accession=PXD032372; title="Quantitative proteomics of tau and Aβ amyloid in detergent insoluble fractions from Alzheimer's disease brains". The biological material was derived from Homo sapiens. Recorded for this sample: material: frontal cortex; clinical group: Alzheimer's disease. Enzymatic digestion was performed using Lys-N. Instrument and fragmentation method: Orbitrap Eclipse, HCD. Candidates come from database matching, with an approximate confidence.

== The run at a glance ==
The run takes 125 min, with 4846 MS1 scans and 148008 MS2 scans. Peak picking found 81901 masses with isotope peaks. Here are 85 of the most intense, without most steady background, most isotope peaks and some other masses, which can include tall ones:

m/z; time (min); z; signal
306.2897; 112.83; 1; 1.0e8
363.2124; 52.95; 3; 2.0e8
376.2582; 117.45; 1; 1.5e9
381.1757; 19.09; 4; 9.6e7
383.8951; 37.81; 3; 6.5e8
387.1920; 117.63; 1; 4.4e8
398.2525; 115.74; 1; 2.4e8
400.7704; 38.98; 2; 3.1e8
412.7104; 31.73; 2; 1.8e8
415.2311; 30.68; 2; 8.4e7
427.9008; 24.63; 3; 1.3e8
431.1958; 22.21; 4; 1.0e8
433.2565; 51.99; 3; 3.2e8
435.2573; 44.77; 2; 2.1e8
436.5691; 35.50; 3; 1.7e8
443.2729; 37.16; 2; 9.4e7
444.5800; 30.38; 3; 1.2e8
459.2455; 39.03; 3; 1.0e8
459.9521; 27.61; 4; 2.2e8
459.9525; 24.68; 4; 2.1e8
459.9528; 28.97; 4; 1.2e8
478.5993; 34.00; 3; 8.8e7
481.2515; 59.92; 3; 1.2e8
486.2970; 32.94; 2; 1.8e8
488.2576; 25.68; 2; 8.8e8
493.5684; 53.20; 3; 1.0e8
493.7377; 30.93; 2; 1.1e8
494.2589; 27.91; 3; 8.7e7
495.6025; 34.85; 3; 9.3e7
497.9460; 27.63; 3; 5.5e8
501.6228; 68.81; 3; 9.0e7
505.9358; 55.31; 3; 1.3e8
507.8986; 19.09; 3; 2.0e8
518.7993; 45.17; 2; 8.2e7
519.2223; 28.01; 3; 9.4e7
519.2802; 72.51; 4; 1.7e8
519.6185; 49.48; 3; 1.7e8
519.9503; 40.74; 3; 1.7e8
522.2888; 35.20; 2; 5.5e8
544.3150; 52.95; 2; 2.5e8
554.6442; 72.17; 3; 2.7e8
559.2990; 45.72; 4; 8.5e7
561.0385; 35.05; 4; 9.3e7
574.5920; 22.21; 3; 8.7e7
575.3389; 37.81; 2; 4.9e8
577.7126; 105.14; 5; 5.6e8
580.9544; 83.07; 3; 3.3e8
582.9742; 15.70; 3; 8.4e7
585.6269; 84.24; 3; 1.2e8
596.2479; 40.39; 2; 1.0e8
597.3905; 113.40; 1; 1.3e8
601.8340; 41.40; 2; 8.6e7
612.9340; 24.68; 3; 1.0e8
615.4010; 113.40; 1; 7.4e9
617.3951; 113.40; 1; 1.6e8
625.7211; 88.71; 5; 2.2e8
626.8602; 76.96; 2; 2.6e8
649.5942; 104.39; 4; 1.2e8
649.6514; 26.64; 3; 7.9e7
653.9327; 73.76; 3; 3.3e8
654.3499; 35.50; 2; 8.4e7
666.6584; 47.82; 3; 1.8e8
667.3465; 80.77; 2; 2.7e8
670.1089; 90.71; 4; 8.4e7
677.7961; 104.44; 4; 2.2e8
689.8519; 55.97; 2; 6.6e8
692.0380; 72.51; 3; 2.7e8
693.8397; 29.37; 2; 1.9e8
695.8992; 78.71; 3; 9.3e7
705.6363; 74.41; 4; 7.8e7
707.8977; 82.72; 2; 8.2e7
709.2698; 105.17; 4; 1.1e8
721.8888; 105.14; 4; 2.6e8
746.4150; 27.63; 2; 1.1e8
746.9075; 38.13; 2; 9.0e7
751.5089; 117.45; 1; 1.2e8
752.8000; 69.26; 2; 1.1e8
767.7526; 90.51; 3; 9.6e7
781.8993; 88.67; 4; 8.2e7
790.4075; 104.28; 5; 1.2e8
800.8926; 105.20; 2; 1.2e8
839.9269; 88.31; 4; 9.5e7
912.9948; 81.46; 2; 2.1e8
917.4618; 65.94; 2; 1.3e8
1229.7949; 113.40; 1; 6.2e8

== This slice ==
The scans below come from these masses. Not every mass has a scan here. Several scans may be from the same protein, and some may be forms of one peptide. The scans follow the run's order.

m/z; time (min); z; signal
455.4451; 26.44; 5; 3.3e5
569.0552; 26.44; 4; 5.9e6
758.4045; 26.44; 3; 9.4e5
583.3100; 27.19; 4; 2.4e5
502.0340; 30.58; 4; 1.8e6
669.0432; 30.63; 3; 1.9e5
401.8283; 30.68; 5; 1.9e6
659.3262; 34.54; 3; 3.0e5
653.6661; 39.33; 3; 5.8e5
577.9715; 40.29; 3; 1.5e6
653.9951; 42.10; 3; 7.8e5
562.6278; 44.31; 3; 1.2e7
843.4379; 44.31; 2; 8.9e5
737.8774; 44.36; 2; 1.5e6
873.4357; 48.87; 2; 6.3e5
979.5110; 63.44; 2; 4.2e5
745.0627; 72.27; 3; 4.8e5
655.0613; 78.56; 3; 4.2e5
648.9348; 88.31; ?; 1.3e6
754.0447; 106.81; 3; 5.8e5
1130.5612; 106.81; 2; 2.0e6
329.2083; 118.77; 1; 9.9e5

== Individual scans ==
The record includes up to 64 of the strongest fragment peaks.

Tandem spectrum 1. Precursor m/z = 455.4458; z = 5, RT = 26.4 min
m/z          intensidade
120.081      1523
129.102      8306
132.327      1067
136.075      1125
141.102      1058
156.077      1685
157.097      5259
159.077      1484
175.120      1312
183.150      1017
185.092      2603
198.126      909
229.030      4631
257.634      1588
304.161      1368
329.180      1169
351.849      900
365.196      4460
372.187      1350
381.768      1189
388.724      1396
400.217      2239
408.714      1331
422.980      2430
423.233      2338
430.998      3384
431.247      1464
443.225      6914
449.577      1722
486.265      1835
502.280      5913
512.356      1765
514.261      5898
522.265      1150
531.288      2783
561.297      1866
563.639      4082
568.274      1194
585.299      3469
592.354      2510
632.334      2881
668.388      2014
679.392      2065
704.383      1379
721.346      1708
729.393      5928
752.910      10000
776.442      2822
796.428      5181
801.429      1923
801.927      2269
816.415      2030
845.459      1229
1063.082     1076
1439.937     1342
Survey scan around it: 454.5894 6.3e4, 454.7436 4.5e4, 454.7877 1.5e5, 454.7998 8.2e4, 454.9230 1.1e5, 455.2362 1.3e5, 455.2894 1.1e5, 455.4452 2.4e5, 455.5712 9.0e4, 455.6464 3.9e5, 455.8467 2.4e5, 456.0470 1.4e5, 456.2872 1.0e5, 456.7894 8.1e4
Peptide: KENAAAPSPVRAPAPSPAKEER, 99%
Peak assignments: PS-CO internal 157.097, y1+ 175.120, PS internal 185.092, b5++ 257.634, y2+ 304.161, AKE internal 329.180, y6++ 365.196, b3+ 372.187, y7++ 408.714, b4+ 443.225, a5+ 486.265, y14+++ 502.280, b5+ 514.261, y15+++ 531.288, y4+ 561.297, y16+++ 563.639, b6-NH3+ 568.274, b6+ 585.299, PVRAPA internal 592.354, y5+ 632.334, y13++ 704.383, y6+ 729.393, y14++ 752.910, y15++ 796.428, y7+ 816.415

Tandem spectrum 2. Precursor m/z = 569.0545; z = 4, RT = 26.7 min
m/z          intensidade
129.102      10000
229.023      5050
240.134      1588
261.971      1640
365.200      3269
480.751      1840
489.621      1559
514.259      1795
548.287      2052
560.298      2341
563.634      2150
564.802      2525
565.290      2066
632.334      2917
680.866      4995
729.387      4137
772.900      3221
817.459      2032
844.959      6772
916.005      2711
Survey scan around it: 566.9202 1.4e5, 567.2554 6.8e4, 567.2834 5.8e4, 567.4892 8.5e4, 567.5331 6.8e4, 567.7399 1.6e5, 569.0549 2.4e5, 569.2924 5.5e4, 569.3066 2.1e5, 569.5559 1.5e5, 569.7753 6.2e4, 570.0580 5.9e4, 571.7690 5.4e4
Same neutral mass as scan 1, at another charge and at about the same time. Recurring here: scan 1's b5+, y5+, y6+, y6++ and y16+++.
Peptide: KENAAAPSPVRAPAPSPAKEER, 90%
Peak assignments: b2-H2O+ 240.134, y6++ 365.200, b5+ 514.259, y16+++ 563.634, parent-NH3++++ 564.802, y5+ 632.334, b14++ 680.866, y6+ 729.387, b16++ 772.900, y16++ 844.959, y18++ 916.005

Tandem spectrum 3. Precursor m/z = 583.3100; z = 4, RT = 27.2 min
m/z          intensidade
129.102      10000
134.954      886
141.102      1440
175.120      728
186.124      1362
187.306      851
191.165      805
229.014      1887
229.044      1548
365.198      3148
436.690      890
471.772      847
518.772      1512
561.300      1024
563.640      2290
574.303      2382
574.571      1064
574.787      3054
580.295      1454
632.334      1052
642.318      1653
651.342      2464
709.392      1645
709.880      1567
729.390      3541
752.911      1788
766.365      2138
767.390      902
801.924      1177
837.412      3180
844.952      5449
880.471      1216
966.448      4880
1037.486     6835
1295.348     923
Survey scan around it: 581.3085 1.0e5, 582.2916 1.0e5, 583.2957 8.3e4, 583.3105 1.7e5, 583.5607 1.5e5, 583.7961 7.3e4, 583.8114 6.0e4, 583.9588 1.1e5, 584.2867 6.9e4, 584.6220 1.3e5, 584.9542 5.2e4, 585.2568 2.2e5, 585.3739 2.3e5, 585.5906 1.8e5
Peptide: KE[Carbamidomethyl]NAAAPSPVRAPAPSPAKEER, 15% / K[Carbamidomethyl]ENAAAPSPVRAPAPSPAKEER, 10%
The peaks do not settle the modification site.
Peak assignments (first sequence): y1+ 175.120, y6++ 365.198, y4+ 561.300, y16+++ 563.640, y5+ 632.334, b6+ 642.318, b14++ 709.392, y6+ 729.390, y14++ 752.911, y16++ 844.952, y17++ 880.471

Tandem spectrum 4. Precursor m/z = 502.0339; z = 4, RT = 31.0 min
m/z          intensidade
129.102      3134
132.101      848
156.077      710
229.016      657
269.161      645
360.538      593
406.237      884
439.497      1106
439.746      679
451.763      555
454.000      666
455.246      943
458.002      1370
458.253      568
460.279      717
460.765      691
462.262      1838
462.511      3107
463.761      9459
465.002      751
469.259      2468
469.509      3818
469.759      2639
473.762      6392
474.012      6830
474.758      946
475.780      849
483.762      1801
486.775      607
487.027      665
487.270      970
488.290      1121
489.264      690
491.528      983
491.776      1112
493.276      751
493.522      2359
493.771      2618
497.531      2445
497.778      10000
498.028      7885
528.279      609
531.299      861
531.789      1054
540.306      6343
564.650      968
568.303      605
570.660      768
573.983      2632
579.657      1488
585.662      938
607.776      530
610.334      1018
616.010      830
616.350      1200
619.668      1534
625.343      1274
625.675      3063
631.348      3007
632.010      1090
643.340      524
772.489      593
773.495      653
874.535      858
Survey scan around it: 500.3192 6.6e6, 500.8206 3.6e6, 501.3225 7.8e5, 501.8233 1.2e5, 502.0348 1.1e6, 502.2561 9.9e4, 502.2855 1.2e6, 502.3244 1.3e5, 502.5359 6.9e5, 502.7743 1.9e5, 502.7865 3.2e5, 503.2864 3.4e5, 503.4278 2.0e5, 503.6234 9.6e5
Peptide: KRRQLEDERRQLQHL, 90%
Peak assignments: y1+ 132.101, y2+ 269.161, y8+++ 360.538, b7-NH3++ 455.246, b7++ 463.761, y7++ 475.780, y4-NH3+ 493.276, parent-H2O++++ 497.531, parent-NH3++++ 497.778, parent-NH3++++ iso1 498.028, b8++ 528.279, y8-H2O++ 531.299, y8-NH3++ 531.789, y8++ 540.306, b13+++ 579.657, b14+++ 625.343

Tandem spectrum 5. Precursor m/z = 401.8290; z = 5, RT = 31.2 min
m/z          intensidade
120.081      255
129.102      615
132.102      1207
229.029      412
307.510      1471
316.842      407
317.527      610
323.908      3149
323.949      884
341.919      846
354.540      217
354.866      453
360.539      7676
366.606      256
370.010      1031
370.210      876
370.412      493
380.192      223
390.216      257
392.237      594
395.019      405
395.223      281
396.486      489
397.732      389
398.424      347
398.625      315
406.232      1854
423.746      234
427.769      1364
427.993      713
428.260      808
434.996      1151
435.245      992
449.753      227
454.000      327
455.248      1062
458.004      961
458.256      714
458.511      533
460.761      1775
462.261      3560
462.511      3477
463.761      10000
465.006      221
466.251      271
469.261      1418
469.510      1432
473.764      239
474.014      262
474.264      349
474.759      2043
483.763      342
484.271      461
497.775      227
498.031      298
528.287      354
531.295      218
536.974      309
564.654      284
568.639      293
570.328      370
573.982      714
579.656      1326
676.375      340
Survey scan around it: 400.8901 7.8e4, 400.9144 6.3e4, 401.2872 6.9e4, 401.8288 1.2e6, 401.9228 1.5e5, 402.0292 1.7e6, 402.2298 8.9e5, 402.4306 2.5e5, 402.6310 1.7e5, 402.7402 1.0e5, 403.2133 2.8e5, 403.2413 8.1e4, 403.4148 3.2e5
The same neutral mass as scan 4, at another charge and at about the same time. Recurring here: scan 4's b7++, b8++, b13+++, y1+ and y8+++.
Peptide: KRRQLEDERRQLQHL, 90%
Peak assignments: y1+ 132.102, y7+++ 317.527, y8+++ 360.539, QLQ internal 370.210, y3-NH3+ 380.192, y6++ 397.732, parent-NH3^5 398.424, parent-NH3^5 iso1 398.625, b7-NH3++ 455.248, b7++ 463.761, b8++ 528.287, y8-H2O++ 531.295, b12+++ 536.974, b13+++ 579.656

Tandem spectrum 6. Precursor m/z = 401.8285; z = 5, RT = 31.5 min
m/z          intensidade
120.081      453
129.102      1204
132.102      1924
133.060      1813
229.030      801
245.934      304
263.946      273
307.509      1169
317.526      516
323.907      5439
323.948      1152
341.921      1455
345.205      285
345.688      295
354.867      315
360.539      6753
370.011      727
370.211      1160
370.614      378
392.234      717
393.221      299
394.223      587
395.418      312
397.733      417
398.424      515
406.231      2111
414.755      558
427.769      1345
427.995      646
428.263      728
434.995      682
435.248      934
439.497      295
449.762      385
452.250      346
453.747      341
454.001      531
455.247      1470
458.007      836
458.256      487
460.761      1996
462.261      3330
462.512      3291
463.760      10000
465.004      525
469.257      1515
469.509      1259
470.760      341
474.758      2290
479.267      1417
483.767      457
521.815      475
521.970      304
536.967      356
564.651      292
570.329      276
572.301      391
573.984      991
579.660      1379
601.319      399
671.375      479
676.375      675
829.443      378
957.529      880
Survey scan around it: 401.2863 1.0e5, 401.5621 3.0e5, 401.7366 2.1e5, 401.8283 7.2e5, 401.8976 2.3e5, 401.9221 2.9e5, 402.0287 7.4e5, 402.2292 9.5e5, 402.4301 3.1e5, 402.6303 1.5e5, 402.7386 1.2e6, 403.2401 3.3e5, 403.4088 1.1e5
Same neutral mass as scan 4, at another charge. Recurring here: scan 4's b7++, b13+++, y1+ and y8+++.
Peptide: KRRQLEDERRQLQHL, 90%
Peak assignments: y1+ 132.102, y7+++ 317.526, y8+++ 360.539, y6++ 397.733, parent-NH3^5 398.424, b7-NH3++ 455.247, b7++ 463.760, b12+++ 536.967, b13+++ 579.660

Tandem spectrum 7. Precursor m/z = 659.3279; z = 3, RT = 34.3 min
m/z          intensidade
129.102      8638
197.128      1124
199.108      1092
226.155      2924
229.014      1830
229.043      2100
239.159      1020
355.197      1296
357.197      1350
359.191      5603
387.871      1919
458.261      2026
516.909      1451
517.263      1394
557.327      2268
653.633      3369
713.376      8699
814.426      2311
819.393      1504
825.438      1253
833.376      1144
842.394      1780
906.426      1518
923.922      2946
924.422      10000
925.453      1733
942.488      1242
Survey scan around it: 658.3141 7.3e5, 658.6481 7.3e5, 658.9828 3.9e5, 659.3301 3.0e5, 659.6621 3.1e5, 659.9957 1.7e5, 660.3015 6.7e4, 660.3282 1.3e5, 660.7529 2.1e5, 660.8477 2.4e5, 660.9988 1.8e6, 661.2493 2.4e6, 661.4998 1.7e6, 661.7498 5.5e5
Peptide: KTEVVM[Oxidation]N[Deamidated]SQQTPVGTPKD, 98%
Peak assignments: PV internal 197.128, TP internal 199.108, PK internal 226.155, TPVG internal 355.197, y7++ 357.197, b3+ 359.191, b4+ 458.261, y5+ 517.263, b5+ 557.327, y7+ 713.376, y8+ 814.426, b7+ 819.393, b8+ 906.426, y17++ 924.422, y9-NH3+ 925.453, y9+ 942.488

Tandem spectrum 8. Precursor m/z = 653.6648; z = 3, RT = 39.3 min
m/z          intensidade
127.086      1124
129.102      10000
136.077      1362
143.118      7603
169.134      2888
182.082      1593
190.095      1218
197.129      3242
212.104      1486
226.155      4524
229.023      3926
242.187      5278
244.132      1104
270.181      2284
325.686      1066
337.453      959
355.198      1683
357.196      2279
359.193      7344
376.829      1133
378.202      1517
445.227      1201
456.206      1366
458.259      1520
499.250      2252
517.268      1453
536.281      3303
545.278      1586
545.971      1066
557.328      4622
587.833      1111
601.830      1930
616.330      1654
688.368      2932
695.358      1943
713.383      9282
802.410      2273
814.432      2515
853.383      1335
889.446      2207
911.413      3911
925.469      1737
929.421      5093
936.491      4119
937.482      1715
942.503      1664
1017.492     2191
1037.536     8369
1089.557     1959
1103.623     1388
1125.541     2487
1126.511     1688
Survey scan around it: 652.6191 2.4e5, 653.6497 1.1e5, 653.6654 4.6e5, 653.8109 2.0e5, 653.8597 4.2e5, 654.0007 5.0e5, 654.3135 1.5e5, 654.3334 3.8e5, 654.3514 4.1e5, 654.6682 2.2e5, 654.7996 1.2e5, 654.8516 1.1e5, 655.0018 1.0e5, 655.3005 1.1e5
Relative to scan 7, this peptide measures about 16.99 Da lighter. Recurring here: scan 7's b3+, b4+, b5+, y5+, y7+, y7++ and y8+. Shifted by that mass: scan 7's b7+ to 802.410, b8+ to 889.446.
Peptide: KTEVVMNSQQTPVGTPKD, 99%
Peak assignments: y2-H2O+ 244.132, TPVG internal 355.198, y7++ 357.196, b3+ 359.193, b8++ 445.227, b4+ 458.259, y5-H2O+ 499.250, y5+ 517.268, b5+ 557.328, y6+ 616.330, b6+ 688.368, y7+ 713.383, b7+ 802.410, y8+ 814.432, b8+ 889.446, y9-NH3+ 925.469, b9+ 1017.492

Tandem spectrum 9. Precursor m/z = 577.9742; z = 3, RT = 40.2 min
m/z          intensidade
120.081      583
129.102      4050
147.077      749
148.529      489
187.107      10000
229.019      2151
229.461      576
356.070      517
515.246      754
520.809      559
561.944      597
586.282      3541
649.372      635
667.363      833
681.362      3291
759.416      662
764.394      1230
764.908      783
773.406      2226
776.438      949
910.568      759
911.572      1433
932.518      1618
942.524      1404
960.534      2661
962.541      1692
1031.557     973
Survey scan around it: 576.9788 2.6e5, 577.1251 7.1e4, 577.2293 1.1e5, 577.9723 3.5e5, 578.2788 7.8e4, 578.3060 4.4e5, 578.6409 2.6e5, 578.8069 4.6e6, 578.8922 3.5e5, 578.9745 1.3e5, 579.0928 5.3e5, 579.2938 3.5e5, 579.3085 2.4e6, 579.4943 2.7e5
Peptide: KEN[Deamidated]AAAPSPVRAPAPSPA, 85%
Peak assignments: y2+ 187.107, b5+ 515.246, b6+ 586.282, b14++ 681.362, b16-H2O++ 764.394, b16++ 773.406, y10+ 962.541, y11-H2O+ 1031.557

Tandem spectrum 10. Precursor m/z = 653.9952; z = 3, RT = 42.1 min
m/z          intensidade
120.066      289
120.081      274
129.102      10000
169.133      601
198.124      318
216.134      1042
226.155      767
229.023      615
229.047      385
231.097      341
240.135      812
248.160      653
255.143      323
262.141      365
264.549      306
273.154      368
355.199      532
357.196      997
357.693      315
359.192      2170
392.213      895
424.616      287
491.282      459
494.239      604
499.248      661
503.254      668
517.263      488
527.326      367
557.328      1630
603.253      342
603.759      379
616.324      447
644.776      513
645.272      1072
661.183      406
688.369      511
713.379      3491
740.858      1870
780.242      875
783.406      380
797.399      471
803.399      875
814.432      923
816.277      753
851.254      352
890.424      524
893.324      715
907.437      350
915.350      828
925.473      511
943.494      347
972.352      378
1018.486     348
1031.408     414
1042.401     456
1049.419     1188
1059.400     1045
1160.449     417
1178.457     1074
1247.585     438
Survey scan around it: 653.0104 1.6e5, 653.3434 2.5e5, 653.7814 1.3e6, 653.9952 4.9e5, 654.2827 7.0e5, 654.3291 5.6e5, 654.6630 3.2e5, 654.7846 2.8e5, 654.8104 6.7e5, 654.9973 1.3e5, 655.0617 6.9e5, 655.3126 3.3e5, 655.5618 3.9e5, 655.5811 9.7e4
Relative to scan 8, this peptide measures about 0.99 Da heavier. Recurring here: scan 8's b3+, b5+, b6+, y5+, y6+, y7+, y7++ and y8+. Moved by the same mass: scan 8's b7+ to 803.399, b8+ to 890.424, b9+ to 1018.486.
Peptide: KTEVVMN[Deamidated]SQQTPVGTPKD, 99%
Peak assignments: y2+ 262.141, TPVG internal 355.199, y7++ 357.196, b3+ 359.192, y5-H2O+ 499.248, y5+ 517.263, b5+ 557.328, y6+ 616.324, b6+ 688.369, y7+ 713.379, y8-NH3+ 797.399, b7+ 803.399, y8+ 814.432, b8+ 890.424, y17-H2O++ 907.437, y9-NH3+ 925.473, b9+ 1018.486, b11+ 1247.585

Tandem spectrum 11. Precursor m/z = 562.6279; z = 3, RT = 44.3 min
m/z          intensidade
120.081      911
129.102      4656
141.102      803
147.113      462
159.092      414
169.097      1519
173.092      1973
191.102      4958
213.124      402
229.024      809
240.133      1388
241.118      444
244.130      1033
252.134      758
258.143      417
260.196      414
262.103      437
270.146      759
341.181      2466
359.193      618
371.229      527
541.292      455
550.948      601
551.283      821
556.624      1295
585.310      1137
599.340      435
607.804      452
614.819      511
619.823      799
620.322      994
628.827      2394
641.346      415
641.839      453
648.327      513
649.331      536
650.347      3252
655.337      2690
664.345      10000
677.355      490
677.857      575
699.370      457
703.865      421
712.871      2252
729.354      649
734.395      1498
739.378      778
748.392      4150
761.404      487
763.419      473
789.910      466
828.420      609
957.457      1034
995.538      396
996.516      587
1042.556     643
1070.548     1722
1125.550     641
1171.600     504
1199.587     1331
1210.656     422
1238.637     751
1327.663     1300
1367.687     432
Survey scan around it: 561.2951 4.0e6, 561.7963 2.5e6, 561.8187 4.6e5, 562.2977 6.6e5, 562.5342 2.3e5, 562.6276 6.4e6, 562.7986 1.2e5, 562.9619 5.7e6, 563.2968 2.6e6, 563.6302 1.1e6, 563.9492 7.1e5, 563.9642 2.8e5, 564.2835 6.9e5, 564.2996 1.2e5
Peptide: KEIEVLERGDSAPATA, 99%
Peak assignments: AP-CO internal 141.102, AP internal 169.097, y2-H2O+ 173.092, y2+ 191.102, b2-H2O+ 240.133, b2-NH3+ 241.118, y3-H2O+ 244.130, PAT-H2O internal 252.134, b2+ 258.143, PAT internal 270.146, y4-H2O+ 341.181, y4+ 359.193, b3+ 371.229, parent-H2O+++ 556.624, b10++ 585.310, b5+ 599.340, b11-H2O++ 619.823, b11-H2O++ iso1 620.322, b11++ 628.827, b12-H2O++ 655.337, b12++ 664.345, b13-H2O++ 703.865, b13++ 712.871, b14-H2O++ 739.378, b14++ 748.392, b15-H2O++ 789.910, b11-H2O+ 1238.637

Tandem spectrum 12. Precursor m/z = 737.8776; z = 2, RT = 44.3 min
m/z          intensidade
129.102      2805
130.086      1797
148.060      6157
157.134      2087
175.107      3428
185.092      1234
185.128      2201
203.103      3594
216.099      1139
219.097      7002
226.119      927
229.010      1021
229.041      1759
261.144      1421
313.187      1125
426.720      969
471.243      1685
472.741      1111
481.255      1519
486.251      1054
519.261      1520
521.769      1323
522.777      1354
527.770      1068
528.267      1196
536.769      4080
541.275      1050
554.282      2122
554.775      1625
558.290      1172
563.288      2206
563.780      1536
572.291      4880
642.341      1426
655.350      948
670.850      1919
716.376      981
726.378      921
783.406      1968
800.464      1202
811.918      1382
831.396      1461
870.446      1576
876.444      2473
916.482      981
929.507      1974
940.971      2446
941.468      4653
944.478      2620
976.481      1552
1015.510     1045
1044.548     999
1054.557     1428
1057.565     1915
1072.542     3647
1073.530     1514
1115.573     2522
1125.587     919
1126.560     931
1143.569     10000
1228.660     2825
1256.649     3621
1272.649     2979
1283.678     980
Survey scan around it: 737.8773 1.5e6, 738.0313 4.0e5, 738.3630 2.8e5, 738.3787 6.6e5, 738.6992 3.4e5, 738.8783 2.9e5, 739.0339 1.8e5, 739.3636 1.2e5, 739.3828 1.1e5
Peptide: TTSQQERLQAIAE, 99%
Peak assignments: y1+ 148.060, AI-CO internal 157.134, a2+ 175.107, b2-H2O+ 185.092, AI internal 185.128, b2+ 203.103, SQ internal 216.099, y2+ 219.097, LQA internal 313.187, b8++ 472.741, b9-H2O++ 527.770, b9-NH3++ 528.267, b9++ 536.769, b10-H2O++ 563.288, b10-NH3++ 563.780, b10++ 572.291, b12-H2O++ 655.350, y7+ 800.464, b7+ 831.396, a8+ 916.482, y8+ 929.507, b8+ 944.478, a9+ 1044.548, y9+ 1057.565, b9+ 1072.542, a10+ 1115.573, b10-NH3+ 1126.560, b10+ 1143.569, a11+ 1228.660, b11+ 1256.649, y11+ 1272.649

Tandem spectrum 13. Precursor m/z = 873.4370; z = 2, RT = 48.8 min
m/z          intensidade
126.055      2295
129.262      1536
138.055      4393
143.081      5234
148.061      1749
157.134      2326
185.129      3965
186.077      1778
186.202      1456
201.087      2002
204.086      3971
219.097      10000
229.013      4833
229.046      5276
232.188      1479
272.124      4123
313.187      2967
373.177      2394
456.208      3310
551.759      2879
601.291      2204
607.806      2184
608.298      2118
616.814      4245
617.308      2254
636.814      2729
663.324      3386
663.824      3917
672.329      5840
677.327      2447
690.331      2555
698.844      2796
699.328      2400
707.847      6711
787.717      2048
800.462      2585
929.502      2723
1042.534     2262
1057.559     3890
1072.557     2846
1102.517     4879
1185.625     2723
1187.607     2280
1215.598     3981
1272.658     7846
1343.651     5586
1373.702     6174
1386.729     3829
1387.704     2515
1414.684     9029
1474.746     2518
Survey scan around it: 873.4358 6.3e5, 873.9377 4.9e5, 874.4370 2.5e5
Against scan 12, the neutral mass is about 271.12 Da heavier. Recurring here: scan 12's y1+, y2+, y7+, y8+, y9+ and y11+. Shifted by that mass, divided by the ion's charge: that scan's b7+ to 1102.517 (b10+ here), b8+ to 1215.598 (b11+ here), b8++ to 608.298 (b11++ here), b9+ to 1343.651 (b12+ here), b9++ to 672.329 (b12++ here).
Peptide: AAETTSQQERLQAIAE, 99%
Peak assignments: b2+ 143.081, y1+ 148.061, AI-CO internal 157.134, AI internal 185.129, y2-H2O+ 201.087, y2+ 219.097, b3+ 272.124, LQA internal 313.187, b4+ 373.177, b5-H2O+ 456.208, b10++ 551.759, b11++ 608.298, b12-H2O++ 663.324, b12-NH3++ 663.824, b12++ 672.329, b13-H2O++ 698.844, b13-NH3++ 699.328, b13++ 707.847, y7+ 800.462, y8+ 929.502, y9+ 1057.559, b10+ 1102.517, y10+ 1185.625, a11+ 1187.607, b11+ 1215.598, y11+ 1272.658, b12+ 1343.651, y12+ 1373.702, b13+ 1414.684, y13+ 1474.746

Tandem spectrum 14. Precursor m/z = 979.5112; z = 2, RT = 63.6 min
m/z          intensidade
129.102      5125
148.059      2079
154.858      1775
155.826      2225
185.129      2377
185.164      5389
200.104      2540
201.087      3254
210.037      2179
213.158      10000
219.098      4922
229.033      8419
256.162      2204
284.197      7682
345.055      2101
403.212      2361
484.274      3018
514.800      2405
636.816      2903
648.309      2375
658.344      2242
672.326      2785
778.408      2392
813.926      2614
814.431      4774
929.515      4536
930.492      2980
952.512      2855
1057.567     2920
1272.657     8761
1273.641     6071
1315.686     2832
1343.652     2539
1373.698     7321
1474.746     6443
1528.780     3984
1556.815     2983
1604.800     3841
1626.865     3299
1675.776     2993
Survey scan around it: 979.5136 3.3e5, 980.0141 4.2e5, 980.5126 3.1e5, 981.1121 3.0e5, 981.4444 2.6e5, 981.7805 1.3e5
Relative to scan 13, the neutral mass is about 212.15 Da heavier. Shared peaks include that scan's y1+, y2+, y8+, y9+, y11+, y12+ and y13+. Moved by the same mass, divided by the ion's charge: scan 13's b3+ to 484.274 (b5+ here), b12++ to 778.408 (b14++ here), b13+ to 1626.865 (b15+ here), b13++ to 813.926 (b15++ here).
Peptide: VLAAETTSQQERLQAIAE, 99%
Peak assignments: y1+ 148.059, LA internal 185.129, a2+ 185.164, QA internal 200.104, y2-H2O+ 201.087, b2+ 213.158, y2+ 219.098, b3+ 284.197, y4+ 403.212, b5+ 484.274, b14++ 778.408, b15++ 813.926, b15++ iso1 814.431, y8+ 929.515, y9+ 1057.567, y11+ 1272.657, y12+ 1373.698, y13+ 1474.746, b15+ 1626.865

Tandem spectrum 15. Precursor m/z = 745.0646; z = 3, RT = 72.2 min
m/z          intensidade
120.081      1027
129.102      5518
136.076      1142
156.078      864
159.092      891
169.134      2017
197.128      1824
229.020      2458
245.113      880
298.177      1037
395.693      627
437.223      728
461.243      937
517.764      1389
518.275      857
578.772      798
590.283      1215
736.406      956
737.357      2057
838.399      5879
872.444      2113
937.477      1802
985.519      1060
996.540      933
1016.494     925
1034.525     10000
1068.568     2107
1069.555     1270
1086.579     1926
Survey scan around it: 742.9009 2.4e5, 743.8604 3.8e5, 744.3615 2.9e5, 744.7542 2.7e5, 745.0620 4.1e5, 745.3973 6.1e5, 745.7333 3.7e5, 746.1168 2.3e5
Peptide: KLATQSNEITIPVTFESRAQ, 90%
Peak assignments: imm(F) 120.081, PV-CO internal 169.134, PV internal 197.128, PVT internal 298.177, y4+ 461.243, y9++ 517.764, y5+ 590.283, y6+ 737.357, y7+ 838.399, b8+ 872.444, y8+ 937.477, b9+ 985.519, y9+ 1034.525, b10-H2O+ 1068.568, b10-NH3+ 1069.555, b10+ 1086.579

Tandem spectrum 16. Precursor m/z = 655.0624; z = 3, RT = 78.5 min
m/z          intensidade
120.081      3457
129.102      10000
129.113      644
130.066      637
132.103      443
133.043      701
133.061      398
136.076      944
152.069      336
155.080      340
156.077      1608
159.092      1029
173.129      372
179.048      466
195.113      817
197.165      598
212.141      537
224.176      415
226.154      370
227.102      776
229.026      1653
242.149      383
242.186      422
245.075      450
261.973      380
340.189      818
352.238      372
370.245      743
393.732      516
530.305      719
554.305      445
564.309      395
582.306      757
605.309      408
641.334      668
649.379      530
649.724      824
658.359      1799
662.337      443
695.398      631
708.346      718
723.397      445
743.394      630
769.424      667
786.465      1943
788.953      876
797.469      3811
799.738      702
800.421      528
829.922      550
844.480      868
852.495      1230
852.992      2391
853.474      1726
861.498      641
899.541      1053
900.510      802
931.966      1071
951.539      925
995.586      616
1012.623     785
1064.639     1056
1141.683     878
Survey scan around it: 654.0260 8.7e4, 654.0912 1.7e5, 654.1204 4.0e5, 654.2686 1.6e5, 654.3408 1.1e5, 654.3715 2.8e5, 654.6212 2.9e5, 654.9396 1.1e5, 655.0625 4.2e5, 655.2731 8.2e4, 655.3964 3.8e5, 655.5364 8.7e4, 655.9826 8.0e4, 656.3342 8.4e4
Peptide: KIQPEILELIKQQRLN, 99%
Peak assignments: imm(R) 129.113, y1+ 133.061, b2-H2O+ 224.176, b2+ 242.186, PEI internal 340.189, b3-H2O+ 352.238, b3+ 370.245, y6++ 393.732, y4+ 530.305, y5-NH3+ 641.334, parent-NH3+++ 649.379, y5+ 658.359, PEILEL internal 695.398, y6-NH3+ 769.424, y6+ 786.465, y13-NH3++ 788.953, y13++ 797.469, y14-H2O++ 852.495, y14-NH3++ 852.992, y14++ 861.498, y7+ 899.541, b8+ 951.539, y8-NH3+ 995.586, y8+ 1012.623, b9+ 1064.639, y9+ 1141.683

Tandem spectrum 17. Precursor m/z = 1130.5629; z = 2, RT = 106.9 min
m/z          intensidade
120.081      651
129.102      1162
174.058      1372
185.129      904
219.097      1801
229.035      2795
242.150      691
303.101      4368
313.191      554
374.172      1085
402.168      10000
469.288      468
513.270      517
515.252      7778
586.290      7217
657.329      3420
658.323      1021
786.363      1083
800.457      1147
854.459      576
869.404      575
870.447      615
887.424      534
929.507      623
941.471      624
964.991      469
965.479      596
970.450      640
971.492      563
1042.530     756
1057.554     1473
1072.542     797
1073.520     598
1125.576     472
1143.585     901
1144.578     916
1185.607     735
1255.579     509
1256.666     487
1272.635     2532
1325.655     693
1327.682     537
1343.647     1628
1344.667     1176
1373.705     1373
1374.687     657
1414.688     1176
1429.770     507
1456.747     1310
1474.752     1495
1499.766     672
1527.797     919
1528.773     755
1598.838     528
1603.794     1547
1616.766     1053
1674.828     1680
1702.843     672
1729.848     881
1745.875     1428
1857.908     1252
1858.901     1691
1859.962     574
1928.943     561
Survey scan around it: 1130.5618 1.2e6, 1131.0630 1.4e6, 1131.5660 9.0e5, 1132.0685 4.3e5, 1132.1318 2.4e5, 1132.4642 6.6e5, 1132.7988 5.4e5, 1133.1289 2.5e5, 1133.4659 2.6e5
Against scan 14, this peptide measures about 302.10 Da heavier. Recurring here: that scan's y2+, y8+, y9+, y11+, y12+ and y13+. Moved by the same mass, divided by the ion's charge: that scan's b2+ to 515.252 (b4+ here), b3+ to 586.290 (b5+ here), b5+ to 786.363 (b7+ here), b15+ to 1928.943 (b17+ here), b15++ to 964.991 (b17++ here).
Peptide: [Acetyl]-MEVLAAETTSQQERLQAIAE, 99%
Peak assignments: b1+ 174.058, LA internal 185.129, y2+ 219.097, LQ internal 242.150, b2+ 303.101, a3+ 374.172, b3+ 402.168, RLQA internal 469.288, y5-H2O+ 513.270, b4+ 515.252, b5+ 586.290, b6+ 657.329, b7+ 786.363, y7+ 800.457, b8-H2O+ 869.404, b8+ 887.424, y8+ 929.507, b17++ 964.991, b9-H2O+ 970.450, y9+ 1057.554, y10+ 1185.607, y11+ 1272.635, y12+ 1373.705, y13-H2O+ 1456.747, y13+ 1474.752, y14+ 1603.794, b14+ 1616.766, y15+ 1674.828, b15+ 1729.848, y16+ 1745.875, b16+ 1857.908, b16+ iso1 1858.901, b17+ 1928.943

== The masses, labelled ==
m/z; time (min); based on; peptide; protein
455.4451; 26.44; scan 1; KENAAAPSPVRAPAPSPAKEER; PALM
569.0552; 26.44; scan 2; KENAAAPSPVRAPAPSPAKEER; PALM
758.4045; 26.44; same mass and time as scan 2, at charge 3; KENAAAPSPVRAPAPSPAKEER; PALM
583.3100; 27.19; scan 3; KE[Carbamidomethyl]NAAAPSPVRAPAPSPAKEER (only a guess); PALM, if the peptide is right
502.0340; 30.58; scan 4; KRRQLEDERRQLQHL; PALM
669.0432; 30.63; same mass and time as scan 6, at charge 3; KRRQLEDERRQLQHL; PALM
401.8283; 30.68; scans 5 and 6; KRRQLEDERRQLQHL; PALM
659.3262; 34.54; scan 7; KTEVVM[Oxidation]N[Deamidated]SQQTPVGTPKD; PALM
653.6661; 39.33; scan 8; KTEVVMNSQQTPVGTPKD; PALM
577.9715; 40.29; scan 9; KEN[Deamidated]AAAPSPVRAPAPSPA; PALM
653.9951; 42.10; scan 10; KTEVVMN[Deamidated]SQQTPVGTPKD; PALM
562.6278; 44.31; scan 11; KEIEVLERGDSAPATA; PALM
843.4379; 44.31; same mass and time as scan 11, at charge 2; KEIEVLERGDSAPATA; PALM
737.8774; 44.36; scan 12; TTSQQERLQAIAE; PALM
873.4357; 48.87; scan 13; AAETTSQQERLQAIAE; PALM
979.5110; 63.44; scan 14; VLAAETTSQQERLQAIAE; PALM
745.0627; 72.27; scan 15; KLATQSNEITIPVTFESRAQ; HSPB1
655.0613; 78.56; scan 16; KIQPEILELIKQQRLN; ELMO1 (or a close relative)
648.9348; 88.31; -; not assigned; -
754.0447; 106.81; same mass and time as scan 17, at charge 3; [Acetyl]-MEVLAAETTSQQERLQAIAE; PALM
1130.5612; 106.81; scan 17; [Acetyl]-MEVLAAETTSQQERLQAIAE; PALM
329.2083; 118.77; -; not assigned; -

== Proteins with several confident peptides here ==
- Scans 1, 2, 4, 5, 6, 7, 8, 9, 10, 11, 12, 13, 14 and 17: 9 peptides of Paralemmin-1 (PALM, O75781). These scans cover residues 1-20, 31-45 and 93-148 of its 387 residues. Scan 3 may belong here too.